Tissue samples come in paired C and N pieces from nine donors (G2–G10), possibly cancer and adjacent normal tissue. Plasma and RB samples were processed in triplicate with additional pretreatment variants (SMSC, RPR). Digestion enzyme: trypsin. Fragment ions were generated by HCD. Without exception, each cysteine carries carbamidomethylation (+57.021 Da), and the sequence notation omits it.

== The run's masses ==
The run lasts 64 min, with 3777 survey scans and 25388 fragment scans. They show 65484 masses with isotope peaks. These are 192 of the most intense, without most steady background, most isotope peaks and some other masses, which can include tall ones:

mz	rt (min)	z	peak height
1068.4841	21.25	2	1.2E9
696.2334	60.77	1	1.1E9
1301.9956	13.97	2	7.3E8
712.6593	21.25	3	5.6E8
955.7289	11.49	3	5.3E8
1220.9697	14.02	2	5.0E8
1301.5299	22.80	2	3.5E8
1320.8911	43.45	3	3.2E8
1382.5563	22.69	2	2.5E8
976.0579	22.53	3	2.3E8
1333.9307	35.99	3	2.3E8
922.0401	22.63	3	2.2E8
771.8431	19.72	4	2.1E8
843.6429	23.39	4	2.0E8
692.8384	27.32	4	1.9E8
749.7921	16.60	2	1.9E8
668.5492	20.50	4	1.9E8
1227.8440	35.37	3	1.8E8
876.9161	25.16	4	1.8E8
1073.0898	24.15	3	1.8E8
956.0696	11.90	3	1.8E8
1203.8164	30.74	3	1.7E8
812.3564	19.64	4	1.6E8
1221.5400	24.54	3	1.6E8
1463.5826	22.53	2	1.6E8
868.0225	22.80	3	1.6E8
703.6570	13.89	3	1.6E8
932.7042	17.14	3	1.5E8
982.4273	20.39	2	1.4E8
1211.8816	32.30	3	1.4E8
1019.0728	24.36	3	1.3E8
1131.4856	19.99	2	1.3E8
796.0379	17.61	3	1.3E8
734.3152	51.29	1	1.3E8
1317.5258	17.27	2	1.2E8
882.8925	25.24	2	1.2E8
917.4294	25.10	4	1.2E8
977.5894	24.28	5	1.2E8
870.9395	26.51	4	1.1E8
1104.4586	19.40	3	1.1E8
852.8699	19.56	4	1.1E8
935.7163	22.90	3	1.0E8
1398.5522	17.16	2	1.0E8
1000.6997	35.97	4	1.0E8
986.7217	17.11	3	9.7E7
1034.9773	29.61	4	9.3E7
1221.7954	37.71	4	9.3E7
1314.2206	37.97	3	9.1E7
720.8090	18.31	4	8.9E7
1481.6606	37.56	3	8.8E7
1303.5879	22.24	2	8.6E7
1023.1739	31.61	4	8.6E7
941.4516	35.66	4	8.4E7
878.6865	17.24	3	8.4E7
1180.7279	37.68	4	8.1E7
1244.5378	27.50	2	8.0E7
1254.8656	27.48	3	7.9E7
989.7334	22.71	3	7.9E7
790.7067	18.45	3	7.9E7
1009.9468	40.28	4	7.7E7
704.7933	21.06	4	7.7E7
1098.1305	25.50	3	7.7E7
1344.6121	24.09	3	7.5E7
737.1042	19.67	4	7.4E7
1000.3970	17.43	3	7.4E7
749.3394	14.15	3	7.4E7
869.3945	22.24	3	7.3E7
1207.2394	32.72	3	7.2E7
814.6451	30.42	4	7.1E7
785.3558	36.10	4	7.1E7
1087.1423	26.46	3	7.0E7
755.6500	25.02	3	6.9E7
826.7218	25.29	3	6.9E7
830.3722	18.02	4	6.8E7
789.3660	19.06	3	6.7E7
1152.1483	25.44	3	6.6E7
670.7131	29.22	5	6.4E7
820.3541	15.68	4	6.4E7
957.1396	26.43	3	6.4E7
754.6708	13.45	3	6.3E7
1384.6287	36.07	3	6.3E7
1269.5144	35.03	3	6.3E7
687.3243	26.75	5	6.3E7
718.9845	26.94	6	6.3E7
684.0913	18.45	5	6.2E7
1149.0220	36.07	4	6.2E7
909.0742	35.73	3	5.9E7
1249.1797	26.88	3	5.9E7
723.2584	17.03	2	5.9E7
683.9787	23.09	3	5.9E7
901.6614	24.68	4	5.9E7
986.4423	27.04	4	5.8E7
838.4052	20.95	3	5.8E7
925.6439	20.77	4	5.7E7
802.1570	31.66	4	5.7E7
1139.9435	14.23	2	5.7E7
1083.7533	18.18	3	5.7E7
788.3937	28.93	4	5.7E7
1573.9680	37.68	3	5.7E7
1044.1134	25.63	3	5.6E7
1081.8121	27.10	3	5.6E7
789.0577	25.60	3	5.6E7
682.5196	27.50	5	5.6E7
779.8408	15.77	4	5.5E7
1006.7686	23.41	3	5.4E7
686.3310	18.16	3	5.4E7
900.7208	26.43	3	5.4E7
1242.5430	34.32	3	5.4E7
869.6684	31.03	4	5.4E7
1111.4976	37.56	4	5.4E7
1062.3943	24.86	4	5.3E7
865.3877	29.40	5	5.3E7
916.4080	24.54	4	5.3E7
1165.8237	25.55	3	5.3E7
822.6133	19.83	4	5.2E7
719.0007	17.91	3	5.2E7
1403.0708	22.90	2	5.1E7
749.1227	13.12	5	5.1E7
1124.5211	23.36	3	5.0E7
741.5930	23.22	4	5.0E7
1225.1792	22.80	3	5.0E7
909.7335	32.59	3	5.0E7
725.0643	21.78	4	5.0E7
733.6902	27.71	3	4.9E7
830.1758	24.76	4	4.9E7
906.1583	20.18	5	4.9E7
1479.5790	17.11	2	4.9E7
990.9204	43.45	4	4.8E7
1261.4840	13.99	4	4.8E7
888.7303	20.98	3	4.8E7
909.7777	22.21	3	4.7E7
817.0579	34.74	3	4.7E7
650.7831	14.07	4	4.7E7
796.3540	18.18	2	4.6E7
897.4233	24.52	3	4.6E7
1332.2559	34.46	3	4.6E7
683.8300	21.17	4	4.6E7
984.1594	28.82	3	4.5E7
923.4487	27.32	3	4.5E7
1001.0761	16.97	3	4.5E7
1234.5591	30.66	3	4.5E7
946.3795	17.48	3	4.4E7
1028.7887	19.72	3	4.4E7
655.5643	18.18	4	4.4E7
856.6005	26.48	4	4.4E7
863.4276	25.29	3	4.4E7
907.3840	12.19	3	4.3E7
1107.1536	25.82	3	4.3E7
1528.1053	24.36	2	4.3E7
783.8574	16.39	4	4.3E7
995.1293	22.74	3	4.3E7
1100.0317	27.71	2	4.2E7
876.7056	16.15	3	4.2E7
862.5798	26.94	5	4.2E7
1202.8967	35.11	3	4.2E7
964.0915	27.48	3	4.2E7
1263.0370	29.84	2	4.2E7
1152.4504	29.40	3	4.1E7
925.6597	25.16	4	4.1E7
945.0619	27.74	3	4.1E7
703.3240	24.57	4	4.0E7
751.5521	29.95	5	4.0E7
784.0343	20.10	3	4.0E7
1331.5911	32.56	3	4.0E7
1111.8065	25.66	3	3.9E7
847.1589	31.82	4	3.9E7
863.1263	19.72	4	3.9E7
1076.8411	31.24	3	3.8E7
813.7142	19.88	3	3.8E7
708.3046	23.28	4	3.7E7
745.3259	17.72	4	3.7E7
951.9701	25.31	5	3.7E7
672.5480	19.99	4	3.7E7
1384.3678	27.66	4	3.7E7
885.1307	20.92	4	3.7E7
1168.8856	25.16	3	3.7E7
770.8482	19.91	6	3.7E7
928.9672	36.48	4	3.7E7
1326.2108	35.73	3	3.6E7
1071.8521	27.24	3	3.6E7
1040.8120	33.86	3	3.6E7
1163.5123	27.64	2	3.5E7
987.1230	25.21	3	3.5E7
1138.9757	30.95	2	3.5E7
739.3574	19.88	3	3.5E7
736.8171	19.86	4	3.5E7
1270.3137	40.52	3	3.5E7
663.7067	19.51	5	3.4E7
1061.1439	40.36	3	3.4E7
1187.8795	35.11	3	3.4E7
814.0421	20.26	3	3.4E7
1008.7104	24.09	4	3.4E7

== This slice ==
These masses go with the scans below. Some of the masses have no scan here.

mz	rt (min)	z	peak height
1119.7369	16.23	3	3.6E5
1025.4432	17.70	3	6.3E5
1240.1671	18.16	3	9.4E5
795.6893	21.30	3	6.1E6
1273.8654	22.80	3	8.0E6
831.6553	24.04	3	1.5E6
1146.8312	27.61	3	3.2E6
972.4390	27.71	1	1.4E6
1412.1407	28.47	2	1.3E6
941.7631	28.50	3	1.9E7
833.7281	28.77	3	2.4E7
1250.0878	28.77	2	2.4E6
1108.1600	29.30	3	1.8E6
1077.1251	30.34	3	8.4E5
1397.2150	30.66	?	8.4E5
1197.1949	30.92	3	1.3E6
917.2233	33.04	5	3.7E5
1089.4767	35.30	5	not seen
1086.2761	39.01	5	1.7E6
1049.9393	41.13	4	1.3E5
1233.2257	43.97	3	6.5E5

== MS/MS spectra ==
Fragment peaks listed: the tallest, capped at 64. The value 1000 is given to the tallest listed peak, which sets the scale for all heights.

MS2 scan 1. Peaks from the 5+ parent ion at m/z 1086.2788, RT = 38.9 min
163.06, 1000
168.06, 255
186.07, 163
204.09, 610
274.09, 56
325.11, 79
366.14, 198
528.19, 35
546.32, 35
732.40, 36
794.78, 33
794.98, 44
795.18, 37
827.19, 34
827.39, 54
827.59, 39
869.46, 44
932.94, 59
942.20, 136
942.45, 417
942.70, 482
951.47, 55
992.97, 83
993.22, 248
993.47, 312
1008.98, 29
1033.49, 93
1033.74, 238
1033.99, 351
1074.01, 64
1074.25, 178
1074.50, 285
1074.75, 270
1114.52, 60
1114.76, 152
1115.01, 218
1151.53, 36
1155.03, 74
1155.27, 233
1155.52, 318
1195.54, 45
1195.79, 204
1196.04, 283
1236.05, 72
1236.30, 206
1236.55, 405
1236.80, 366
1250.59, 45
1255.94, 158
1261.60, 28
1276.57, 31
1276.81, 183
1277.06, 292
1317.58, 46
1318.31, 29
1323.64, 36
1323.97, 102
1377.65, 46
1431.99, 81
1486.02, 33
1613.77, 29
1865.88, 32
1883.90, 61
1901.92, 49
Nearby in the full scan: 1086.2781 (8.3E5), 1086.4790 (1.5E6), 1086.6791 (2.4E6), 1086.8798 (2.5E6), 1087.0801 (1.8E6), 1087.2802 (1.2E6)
Suggested sequence: unidentified

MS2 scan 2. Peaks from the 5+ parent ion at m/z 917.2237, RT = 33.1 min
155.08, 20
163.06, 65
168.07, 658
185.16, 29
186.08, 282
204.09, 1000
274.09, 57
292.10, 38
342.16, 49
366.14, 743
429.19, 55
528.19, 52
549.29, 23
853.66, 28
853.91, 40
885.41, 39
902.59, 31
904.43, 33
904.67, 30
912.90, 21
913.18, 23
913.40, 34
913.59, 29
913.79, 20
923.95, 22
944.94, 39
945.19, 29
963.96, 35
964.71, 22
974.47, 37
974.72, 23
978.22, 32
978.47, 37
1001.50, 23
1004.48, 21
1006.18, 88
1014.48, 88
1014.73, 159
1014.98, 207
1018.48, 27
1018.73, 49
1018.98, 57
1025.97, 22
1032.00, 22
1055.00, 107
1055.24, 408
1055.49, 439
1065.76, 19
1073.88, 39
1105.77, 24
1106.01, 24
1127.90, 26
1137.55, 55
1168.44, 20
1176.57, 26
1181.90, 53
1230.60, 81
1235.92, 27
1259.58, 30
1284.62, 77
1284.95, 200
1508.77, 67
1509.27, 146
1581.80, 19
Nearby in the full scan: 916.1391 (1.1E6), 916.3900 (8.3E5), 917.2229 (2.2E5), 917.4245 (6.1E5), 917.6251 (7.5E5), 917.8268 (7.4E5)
Suggested sequence: unidentified

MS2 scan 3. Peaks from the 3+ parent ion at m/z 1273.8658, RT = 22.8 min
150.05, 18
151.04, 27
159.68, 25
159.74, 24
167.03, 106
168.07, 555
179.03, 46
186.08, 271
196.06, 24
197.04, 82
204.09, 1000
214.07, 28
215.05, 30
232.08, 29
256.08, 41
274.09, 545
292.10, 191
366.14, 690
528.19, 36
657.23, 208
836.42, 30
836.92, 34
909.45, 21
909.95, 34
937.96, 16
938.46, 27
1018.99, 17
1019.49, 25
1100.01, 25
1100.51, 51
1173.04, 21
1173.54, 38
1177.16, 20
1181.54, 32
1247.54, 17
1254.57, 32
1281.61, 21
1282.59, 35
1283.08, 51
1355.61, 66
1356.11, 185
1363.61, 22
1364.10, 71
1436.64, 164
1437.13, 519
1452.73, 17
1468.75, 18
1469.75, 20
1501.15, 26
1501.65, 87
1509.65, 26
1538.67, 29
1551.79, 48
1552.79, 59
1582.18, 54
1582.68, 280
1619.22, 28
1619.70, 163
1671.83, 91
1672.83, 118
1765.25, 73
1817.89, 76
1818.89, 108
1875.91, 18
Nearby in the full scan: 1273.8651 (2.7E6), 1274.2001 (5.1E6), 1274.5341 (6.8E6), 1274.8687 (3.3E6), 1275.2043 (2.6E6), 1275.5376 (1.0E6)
Suggested sequence: no reliable match

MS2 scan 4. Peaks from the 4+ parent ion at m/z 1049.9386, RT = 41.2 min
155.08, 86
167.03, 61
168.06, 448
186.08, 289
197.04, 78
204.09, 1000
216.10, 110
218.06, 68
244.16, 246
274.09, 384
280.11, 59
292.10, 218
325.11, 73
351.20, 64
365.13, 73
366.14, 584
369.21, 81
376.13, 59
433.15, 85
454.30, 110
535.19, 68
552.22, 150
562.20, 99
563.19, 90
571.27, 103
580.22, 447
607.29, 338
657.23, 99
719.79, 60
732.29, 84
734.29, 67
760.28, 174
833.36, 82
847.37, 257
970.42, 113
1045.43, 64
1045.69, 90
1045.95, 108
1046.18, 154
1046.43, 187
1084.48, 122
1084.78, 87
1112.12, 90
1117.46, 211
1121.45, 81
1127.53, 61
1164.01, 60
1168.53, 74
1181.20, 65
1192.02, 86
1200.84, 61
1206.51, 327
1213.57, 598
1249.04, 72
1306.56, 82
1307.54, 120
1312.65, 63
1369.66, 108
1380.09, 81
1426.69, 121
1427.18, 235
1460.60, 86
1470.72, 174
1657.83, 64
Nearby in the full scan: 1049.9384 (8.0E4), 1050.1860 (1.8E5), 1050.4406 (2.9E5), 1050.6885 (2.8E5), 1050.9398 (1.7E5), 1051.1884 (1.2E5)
Suggested sequence: TNCGFPGITSDQCFDNGCCFDSSVTGVPW(diox)CFHPLPK, 35%
Annotation: 1213.57 y9; 580.22 b5; 607.29 y9^2+; 1206.51 y31^3+; 847.37 b8; 244.16 y2; 1117.46 y28^3+; 1470.72 y12; 760.28 int. PW(diox)CFH; 552.22 a5; 216.10 b2; 454.30 y4; 1369.66 y11; 1045.95 p-NH3^4+ M+1; 571.27 int. PGITSD; 562.20 b5-H2O; 1045.69 p-NH3^4+; 563.19 b5-NH3; 1192.02 y20^2+; 433.15 b4; 1306.56 y22^2+; 1380.09 y23^2+; 369.21 int. PGIT; 365.13 int. CGF; 1249.04 y21^2+; 734.29 b7; 1045.43 p-H2O^4+; 1312.65 y10; 376.13 b3

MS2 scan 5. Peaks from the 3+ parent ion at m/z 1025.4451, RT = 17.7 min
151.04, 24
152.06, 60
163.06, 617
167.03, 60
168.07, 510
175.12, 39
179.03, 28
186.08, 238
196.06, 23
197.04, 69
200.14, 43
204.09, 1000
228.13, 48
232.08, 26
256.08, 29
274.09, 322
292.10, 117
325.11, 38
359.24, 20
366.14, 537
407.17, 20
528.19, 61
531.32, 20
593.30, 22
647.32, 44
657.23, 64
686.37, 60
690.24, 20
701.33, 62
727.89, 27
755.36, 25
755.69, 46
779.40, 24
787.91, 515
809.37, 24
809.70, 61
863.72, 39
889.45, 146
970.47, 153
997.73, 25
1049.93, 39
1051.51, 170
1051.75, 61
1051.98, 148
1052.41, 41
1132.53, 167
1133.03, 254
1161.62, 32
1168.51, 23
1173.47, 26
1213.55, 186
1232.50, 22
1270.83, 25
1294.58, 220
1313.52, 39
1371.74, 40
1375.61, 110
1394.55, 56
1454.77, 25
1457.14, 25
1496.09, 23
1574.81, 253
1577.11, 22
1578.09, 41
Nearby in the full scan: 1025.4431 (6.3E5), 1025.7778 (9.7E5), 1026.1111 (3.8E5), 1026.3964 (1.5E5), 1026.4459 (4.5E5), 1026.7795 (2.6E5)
Suggested sequence: NLADKGNQTAAIR carrying about 1703 Da of N-glycan of unsettled composition, 90%
Annotation: 204.09 HexNAc oxonium; 366.14 HexHexNAc oxonium; 787.91 Y1^2+; 168.07 HexNAc-2H2O oxonium; 1133.03 Y5^2+ M+1; 1574.81 Y1; 186.08 HexNAc-H2O oxonium; 1051.51 Y4^2+; 1132.53 Y5^2+; 970.47 Y3^2+; 889.45 Y2^2+; 701.33 Y4^3+; 528.19 Hex2HexNAc oxonium; 686.37 Y0^2+; 228.13 b2; 755.69 Y5^3+ M+1; 647.32 Y3^3+; 200.14 a2; 1371.74 Y0; 175.12 y1; 755.36 Y5^3+; 593.30 Y2^3+; 359.24 y3; 531.32 y5

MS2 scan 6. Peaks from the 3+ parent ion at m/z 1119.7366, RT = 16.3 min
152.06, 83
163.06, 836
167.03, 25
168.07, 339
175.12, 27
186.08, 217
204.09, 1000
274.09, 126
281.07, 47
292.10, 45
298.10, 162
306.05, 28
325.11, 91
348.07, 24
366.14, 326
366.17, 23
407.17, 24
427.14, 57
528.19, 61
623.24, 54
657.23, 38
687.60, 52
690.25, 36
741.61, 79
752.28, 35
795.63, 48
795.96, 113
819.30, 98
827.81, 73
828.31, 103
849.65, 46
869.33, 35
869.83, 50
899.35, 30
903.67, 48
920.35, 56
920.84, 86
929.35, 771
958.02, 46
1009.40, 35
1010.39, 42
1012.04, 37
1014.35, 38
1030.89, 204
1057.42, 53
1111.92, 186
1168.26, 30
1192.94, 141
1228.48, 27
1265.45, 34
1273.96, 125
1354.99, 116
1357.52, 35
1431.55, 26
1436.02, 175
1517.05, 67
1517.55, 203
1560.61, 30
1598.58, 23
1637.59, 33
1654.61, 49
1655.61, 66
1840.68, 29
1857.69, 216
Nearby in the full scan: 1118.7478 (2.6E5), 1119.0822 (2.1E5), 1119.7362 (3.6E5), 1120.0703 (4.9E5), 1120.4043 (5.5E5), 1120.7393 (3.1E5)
Suggested sequence: CHEGNGTFECGACR, glycosylated (about 1703 Da of glycan, composition uncertain), 90%
Annotation: 204.09 HexNAc oxonium; 929.35 Y1^2+; 168.07 HexNAc-2H2O oxonium; 366.14 HexHexNAc oxonium; 186.08 HexNAc-H2O oxonium; 1857.69 Y1; 1030.89 Y2^2+; 1111.92 Y3^2+; 298.10 b2; 1192.94 Y4^2+; 1273.96 Y5^2+; 795.96 Y4^3+ M+1; 828.31 Y0^2+ M+1; 741.61 Y3^3+; 827.81 Y0^2+; 1655.61 Y0 M+1; 528.19 Hex2HexNAc oxonium; 427.14 b3; 623.24 y5; 1057.42 y9; 687.60 Y2^3+; 1654.61 Y0; 795.63 Y4^3+; 849.65 Y5^3+; 1357.52 y12; 752.28 y6; 899.35 y7; 175.12 y1; 1228.48 y11

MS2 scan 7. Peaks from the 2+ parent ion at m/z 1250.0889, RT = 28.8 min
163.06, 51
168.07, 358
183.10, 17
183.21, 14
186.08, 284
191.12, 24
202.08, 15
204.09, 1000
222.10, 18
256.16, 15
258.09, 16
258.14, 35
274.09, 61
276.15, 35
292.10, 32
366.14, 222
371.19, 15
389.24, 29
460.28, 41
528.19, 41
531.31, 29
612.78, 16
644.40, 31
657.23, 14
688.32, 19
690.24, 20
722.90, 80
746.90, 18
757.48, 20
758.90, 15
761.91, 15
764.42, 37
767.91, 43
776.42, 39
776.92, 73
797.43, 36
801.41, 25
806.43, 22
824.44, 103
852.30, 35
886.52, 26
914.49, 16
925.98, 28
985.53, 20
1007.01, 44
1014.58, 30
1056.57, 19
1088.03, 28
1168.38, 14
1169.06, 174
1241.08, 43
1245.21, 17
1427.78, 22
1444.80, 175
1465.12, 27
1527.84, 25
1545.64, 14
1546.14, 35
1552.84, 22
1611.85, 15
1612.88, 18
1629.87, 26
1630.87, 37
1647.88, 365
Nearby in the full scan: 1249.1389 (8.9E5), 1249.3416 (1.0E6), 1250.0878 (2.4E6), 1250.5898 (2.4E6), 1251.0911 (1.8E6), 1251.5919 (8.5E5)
Suggested sequence: NSTKQEILAALEK with an N-glycan of about 1054 Da, composition not settled, 90%
Annotation: 204.09 HexNAc oxonium; 1647.88 Y1; 168.07 HexNAc-2H2O oxonium; 186.08 HexNAc-H2O oxonium; 366.14 HexHexNAc oxonium; 1444.80 Y0; 1169.06 Y5^2+; 824.44 Y1^2+; 722.90 Y0^2+; 1007.01 Y3^2+; 528.19 Hex2HexNAc oxonium; 460.28 y4; 276.15 y2; 258.14 y2-H2O; 644.40 y6; 1014.58 y9; 389.24 y3; 531.31 y5; 1088.03 Y4^2+; 925.98 Y2^2+; 886.52 y8; 801.41 b7; 757.48 y7; 985.53 b9; 688.32 b6; 1056.57 b10; 914.49 b8; 371.19 int. QEI; 202.08 b2; 256.16 int. LAA

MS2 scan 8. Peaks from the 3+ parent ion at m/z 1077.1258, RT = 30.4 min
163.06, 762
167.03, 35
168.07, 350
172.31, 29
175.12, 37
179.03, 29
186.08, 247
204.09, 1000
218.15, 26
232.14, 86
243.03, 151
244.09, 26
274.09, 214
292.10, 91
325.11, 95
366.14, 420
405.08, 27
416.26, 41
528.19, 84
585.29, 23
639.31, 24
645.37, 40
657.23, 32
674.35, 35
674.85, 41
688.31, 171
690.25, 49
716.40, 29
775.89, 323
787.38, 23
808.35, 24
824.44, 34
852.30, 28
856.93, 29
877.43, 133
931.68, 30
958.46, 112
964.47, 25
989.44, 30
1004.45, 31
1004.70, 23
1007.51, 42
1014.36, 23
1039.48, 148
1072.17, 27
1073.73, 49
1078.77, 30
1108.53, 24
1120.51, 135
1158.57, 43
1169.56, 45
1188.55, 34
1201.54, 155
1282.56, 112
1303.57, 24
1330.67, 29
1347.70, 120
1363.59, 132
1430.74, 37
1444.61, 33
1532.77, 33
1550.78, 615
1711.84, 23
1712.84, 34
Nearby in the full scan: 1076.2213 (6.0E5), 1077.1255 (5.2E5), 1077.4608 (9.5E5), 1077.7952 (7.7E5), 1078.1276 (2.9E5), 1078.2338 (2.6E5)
Suggested sequence: ALGFENATQALGR, glycosylated (about 1882 Da of glycan, composition uncertain), 90%
Annotation: 204.09 HexNAc oxonium; 1550.78 Y1; 366.14 HexHexNAc oxonium; 168.07 HexNAc-2H2O oxonium; 775.89 Y1^2+; 186.08 HexNAc-H2O oxonium; 274.09 NeuAc-H2O oxonium; 1039.48 Y4^2+; 1120.51 Y5^2+; 877.43 Y2^2+; 1347.70 Y0; 958.46 Y3^2+; 292.10 NeuAc oxonium; 232.14 y2; 528.19 Hex2HexNAc oxonium; 674.85 Y0^2+ M+1; 416.26 y4; 645.37 y6; 175.12 y1; 674.35 Y0^2+; 657.23 HexHexNAcNeuAc oxonium; 716.40 y7; 244.09 int. EN; 639.31 Y3^3+; 585.29 Y2^3+

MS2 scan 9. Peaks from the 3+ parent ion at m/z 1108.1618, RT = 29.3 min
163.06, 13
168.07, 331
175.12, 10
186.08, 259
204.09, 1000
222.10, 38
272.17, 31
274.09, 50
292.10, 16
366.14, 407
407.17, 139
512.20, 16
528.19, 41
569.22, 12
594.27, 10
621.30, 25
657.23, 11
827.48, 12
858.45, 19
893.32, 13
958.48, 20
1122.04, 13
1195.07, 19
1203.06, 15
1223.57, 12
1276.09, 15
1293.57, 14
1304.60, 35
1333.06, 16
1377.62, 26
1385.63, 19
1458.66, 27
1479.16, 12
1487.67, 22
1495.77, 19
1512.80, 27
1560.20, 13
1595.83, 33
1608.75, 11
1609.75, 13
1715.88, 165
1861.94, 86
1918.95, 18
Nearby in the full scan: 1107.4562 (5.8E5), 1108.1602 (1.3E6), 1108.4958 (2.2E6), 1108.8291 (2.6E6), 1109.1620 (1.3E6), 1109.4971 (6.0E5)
Suggested sequence: ITDIENGSLANIPR plus an N-glycan near 1810 Da; its composition is open, 90%
Annotation: 204.09 HexNAc oxonium; 366.14 HexHexNAc oxonium; 168.07 HexNAc-2H2O oxonium; 186.08 HexNAc-H2O oxonium; 1715.88 Y1; 1861.94 Y1+Fuc; 528.19 Hex2HexNAc oxonium; 272.17 y2; 1512.80 Y0; 858.45 Y1^2+; 1918.95 Y2; 512.20 HexHexNAcFuc oxonium; 1203.06 Y5^2+; 1122.04 Y4^2+; 827.48 y8; 175.12 y1

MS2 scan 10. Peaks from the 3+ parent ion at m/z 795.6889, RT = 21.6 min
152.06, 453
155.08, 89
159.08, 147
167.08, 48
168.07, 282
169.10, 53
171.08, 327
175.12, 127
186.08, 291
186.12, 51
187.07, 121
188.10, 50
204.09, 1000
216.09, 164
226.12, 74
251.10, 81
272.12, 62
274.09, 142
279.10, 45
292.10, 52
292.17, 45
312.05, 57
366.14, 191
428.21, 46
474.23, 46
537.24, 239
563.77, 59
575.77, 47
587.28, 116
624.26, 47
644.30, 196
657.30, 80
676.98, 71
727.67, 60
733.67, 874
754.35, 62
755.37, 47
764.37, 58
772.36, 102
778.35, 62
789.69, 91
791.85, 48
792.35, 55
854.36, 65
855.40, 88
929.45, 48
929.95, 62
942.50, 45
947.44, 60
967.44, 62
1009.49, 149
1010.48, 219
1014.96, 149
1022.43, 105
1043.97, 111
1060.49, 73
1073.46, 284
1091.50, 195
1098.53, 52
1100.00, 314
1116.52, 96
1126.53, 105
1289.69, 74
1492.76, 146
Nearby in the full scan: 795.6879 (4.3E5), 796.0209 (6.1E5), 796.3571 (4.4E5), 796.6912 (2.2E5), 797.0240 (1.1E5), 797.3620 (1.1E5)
Suggested sequence: GEP(ox)GP(ox)GGRP(ox)GFPGTP(ox)GMQGP(ox)P(ox)GER, 10%; GEP(ox)GP(ox)GGRPGFP(ox)GTP(ox)GMQGP(ox)P(ox)GER, 10%; GEP(ox)GPGGRP(ox)GFP(ox)GTP(ox)GMQGP(ox)P(ox)GER, 10%
Positional isomers that this scan does not fully resolve.
Annotation (first sequence): 733.67 y22^3+; 1100.00 y22^2+; 1073.46 y10; 537.24 y10^2+; 644.30 y6; 1014.96 y20^2+; 159.08 a2; 175.12 y1; 187.07 b2; 587.28 y5; 772.36 y7; 789.69 p-H2O^3+; 272.12 a3; 754.35 y7-H2O; 474.23 y4

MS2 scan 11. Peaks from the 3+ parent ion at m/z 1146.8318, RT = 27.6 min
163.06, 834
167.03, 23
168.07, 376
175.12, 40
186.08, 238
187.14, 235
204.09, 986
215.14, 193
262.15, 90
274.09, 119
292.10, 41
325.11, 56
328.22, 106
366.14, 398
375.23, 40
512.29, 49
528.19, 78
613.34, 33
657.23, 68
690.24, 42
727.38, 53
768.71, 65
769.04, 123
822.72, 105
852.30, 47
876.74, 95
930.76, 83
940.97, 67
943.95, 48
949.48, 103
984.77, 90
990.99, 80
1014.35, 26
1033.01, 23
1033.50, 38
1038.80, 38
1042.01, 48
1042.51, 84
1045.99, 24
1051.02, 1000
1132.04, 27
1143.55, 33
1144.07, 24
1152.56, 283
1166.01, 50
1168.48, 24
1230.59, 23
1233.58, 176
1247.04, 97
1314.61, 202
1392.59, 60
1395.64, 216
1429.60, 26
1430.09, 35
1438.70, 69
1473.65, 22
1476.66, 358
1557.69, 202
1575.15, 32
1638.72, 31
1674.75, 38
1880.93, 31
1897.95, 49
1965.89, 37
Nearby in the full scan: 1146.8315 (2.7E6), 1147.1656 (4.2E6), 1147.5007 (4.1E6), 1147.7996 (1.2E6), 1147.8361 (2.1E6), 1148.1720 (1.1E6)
Suggested sequence: TILVDNNTWNNTHISR plus an N-glycan near 1541 Da; its composition is open, 90%
Annotation: 1051.02 Y1^2+; 204.09 HexNAc oxonium; 366.14 HexHexNAc oxonium; 168.07 HexNAc-2H2O oxonium; 1152.56 Y2^2+; 186.08 HexNAc-H2O oxonium; 187.14 a2; 1395.64 Y5^2+; 1314.61 Y4^2+; 215.14 b2; 1233.58 Y3^2+; 769.04 Y2^3+ M+1; 328.22 b3; 822.72 Y3^3+; 949.48 Y0^2+; 876.74 Y4^3+; 262.15 y2; 930.76 Y5^3+; 528.19 Hex2HexNAc oxonium; 768.71 Y2^3+; 727.38 y6; 512.29 y4; 1897.95 Y0; 375.23 y3; 175.12 y1; 613.34 y5

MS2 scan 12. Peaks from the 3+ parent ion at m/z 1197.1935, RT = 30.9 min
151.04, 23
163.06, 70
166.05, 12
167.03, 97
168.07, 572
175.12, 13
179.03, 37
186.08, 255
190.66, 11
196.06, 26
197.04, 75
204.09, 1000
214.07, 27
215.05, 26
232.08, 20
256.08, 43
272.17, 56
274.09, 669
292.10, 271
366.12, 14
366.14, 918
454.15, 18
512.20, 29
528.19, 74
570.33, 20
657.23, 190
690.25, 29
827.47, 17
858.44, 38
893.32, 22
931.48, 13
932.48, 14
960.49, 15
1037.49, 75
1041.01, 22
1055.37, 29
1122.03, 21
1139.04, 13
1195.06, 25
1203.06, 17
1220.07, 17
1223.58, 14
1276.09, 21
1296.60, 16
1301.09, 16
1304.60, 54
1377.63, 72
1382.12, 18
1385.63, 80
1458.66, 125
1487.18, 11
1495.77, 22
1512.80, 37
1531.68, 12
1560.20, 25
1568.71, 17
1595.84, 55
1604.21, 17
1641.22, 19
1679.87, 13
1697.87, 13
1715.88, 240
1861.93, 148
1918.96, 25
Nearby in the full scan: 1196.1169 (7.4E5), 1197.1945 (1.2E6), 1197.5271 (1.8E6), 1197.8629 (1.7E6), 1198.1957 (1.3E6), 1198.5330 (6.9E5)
Suggested sequence: ITDIENGSLANIPR plus an N-glycan near 2077 Da; its composition is open, 90%
Annotation: 204.09 HexNAc oxonium; 366.14 HexHexNAc oxonium; 168.07 HexNAc-2H2O oxonium; 186.08 HexNAc-H2O oxonium; 1715.88 Y1; 1861.93 Y1+Fuc; 528.19 Hex2HexNAc oxonium; 272.17 y2; 858.44 Y1^2+; 1512.80 Y0; 512.20 HexHexNAcFuc oxonium; 1918.96 Y2; 1041.01 Y3^2+; 1122.03 Y4^2+; 570.33 y5; 827.47 y8; 1203.06 Y5^2+; 175.12 y1; 931.48 Y1+Fuc^2+

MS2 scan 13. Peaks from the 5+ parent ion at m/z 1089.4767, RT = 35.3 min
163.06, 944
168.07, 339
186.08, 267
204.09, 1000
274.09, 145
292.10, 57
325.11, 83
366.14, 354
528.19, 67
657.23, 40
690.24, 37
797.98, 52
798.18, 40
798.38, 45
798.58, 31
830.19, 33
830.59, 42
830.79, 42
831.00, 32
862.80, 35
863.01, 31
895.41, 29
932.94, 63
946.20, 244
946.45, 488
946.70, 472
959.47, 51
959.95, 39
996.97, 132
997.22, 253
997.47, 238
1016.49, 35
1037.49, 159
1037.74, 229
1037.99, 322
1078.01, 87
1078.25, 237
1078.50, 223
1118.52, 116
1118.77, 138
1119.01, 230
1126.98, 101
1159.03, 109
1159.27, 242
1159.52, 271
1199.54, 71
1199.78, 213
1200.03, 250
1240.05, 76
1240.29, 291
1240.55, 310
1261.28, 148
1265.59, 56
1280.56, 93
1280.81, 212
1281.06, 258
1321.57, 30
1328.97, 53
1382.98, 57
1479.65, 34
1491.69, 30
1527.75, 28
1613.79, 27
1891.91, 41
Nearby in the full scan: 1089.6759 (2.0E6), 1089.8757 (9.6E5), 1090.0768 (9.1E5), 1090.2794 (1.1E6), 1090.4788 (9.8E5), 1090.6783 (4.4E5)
Suggested sequence: none found

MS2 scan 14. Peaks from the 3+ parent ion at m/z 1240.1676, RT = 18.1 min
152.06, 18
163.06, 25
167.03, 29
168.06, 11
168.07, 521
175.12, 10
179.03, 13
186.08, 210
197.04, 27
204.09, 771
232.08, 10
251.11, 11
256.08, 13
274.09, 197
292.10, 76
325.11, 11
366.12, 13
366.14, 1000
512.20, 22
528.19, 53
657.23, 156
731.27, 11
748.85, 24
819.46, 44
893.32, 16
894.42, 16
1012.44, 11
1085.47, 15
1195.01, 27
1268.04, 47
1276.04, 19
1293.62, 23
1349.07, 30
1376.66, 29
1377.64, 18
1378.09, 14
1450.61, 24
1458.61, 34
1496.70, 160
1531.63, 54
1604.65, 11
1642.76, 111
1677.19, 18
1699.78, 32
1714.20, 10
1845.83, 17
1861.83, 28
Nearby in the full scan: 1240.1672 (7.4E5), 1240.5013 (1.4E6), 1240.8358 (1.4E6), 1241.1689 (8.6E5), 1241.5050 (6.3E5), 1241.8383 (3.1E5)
Suggested sequence: unidentified

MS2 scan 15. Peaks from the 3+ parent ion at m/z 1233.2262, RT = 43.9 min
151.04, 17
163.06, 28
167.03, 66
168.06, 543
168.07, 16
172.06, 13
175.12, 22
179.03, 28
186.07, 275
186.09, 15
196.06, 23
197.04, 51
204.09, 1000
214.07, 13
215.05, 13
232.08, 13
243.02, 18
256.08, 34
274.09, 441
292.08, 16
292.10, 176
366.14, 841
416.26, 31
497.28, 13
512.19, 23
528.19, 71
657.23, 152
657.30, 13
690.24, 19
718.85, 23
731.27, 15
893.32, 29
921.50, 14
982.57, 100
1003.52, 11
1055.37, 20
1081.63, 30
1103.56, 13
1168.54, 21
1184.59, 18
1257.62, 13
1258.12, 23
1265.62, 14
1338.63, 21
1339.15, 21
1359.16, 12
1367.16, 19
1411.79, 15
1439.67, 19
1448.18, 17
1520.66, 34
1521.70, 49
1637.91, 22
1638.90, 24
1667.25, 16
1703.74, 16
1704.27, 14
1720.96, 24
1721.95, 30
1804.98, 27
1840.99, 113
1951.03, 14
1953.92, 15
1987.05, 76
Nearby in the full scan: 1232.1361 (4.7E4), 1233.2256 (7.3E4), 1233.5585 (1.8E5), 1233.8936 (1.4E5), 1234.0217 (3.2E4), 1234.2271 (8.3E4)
Suggested sequence: N(HexNAc4Hex5Fuc1NeuAc1)LTEVVPQLLDQLR, 90%
Annotation: 204.09 HexNAc oxonium; 366.14 HexHexNAc oxonium; 168.06 HexNAc-2H2O oxonium; 274.09 NeuAc-H2O oxonium; 186.07 HexNAc-H2O oxonium; 292.10 NeuAc oxonium; 657.23 HexHexNAcNeuAc oxonium; 1840.99 Y1; 982.57 y8; 1987.05 Y1+Fuc; 528.19 Hex2HexNAc oxonium; 416.26 y3; 1081.63 y9; 512.19 HexHexNAcFuc oxonium; 1637.91 Y0; 175.12 y1; 1184.59 Y4^2+; 1265.62 Y5^2+; 1103.56 Y3^2+

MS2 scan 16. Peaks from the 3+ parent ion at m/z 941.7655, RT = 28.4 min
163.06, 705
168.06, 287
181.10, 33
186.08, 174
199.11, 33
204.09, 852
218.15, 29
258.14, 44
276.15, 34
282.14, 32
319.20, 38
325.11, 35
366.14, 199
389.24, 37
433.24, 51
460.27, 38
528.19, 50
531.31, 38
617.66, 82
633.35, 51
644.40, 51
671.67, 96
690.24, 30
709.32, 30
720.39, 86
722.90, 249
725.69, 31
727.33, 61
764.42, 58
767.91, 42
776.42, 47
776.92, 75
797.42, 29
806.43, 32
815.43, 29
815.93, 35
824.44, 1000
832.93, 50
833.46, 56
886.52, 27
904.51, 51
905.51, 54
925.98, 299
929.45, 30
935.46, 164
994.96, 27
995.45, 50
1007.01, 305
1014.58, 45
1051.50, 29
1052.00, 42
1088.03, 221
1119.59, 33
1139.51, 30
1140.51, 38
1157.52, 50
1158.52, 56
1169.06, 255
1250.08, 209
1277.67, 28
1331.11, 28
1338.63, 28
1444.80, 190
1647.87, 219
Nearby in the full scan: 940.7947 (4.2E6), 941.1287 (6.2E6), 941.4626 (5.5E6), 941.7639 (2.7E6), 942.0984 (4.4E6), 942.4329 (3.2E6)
Suggested sequence: N(HexNAc2Hex6)STKQEILAALEK, 90%
Annotation: 824.44 Y1^2+; 204.09 HexNAc oxonium; 1007.01 Y3^2+; 925.98 Y2^2+; 168.06 HexNAc-2H2O oxonium; 1169.06 Y5^2+; 722.90 Y0^2+; 1088.03 Y4^2+; 1647.87 Y1; 366.14 HexHexNAc oxonium; 1444.80 Y0; 186.08 HexNAc-H2O oxonium; 671.67 Y3^3+; 617.66 Y2^3+; 644.40 y6; 528.19 Hex2HexNAc oxonium; 1014.58 y9; 258.14 y2-H2O; 460.27 y4; 531.31 y5; 389.24 y3; 276.15 y2; 725.69 Y4^3+; 886.52 y8

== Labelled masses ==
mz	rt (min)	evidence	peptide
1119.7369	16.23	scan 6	CHEGNGTFECGACR carrying about 1703 Da of N-glycan of unsettled composition
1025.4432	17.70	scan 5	NLADKGNQTAAIR carrying about 1703 Da of N-glycan of unsettled composition
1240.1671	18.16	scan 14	unknown
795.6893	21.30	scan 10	GEP(ox)GP(ox)GGRP(ox)GFPGTP(ox)GMQGP(ox)P(ox)GER (only a guess)
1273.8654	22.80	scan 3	unknown
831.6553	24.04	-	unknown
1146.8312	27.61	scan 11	TILVDNNTWNNTHISR, glycosylated (about 1541 Da of glycan, composition uncertain)
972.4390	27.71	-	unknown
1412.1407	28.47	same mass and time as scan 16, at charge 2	N(HexNAc2Hex6)STKQEILAALEK
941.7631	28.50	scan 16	N(HexNAc2Hex6)STKQEILAALEK
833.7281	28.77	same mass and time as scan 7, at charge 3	NSTKQEILAALEK carrying about 1054 Da of N-glycan of unsettled composition
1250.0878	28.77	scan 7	NSTKQEILAALEK carrying about 1054 Da of N-glycan of unsettled composition
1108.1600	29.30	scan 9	ITDIENGSLANIPR carrying about 1810 Da of N-glycan of unsettled composition
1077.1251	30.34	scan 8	ALGFENATQALGR carrying about 1882 Da of N-glycan of unsettled composition
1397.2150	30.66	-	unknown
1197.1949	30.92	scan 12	ITDIENGSLANIPR plus an N-glycan near 2077 Da; its composition is open
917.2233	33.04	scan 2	unknown
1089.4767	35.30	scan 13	unknown
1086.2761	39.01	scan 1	unknown
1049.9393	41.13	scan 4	TNCGFPGITSDQCFDNGCCFDSSVTGVPW(diox)CFHPLPK (only a guess)
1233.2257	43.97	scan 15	N(HexNAc4Hex5Fuc1NeuAc1)LTEVVPQLLDQLR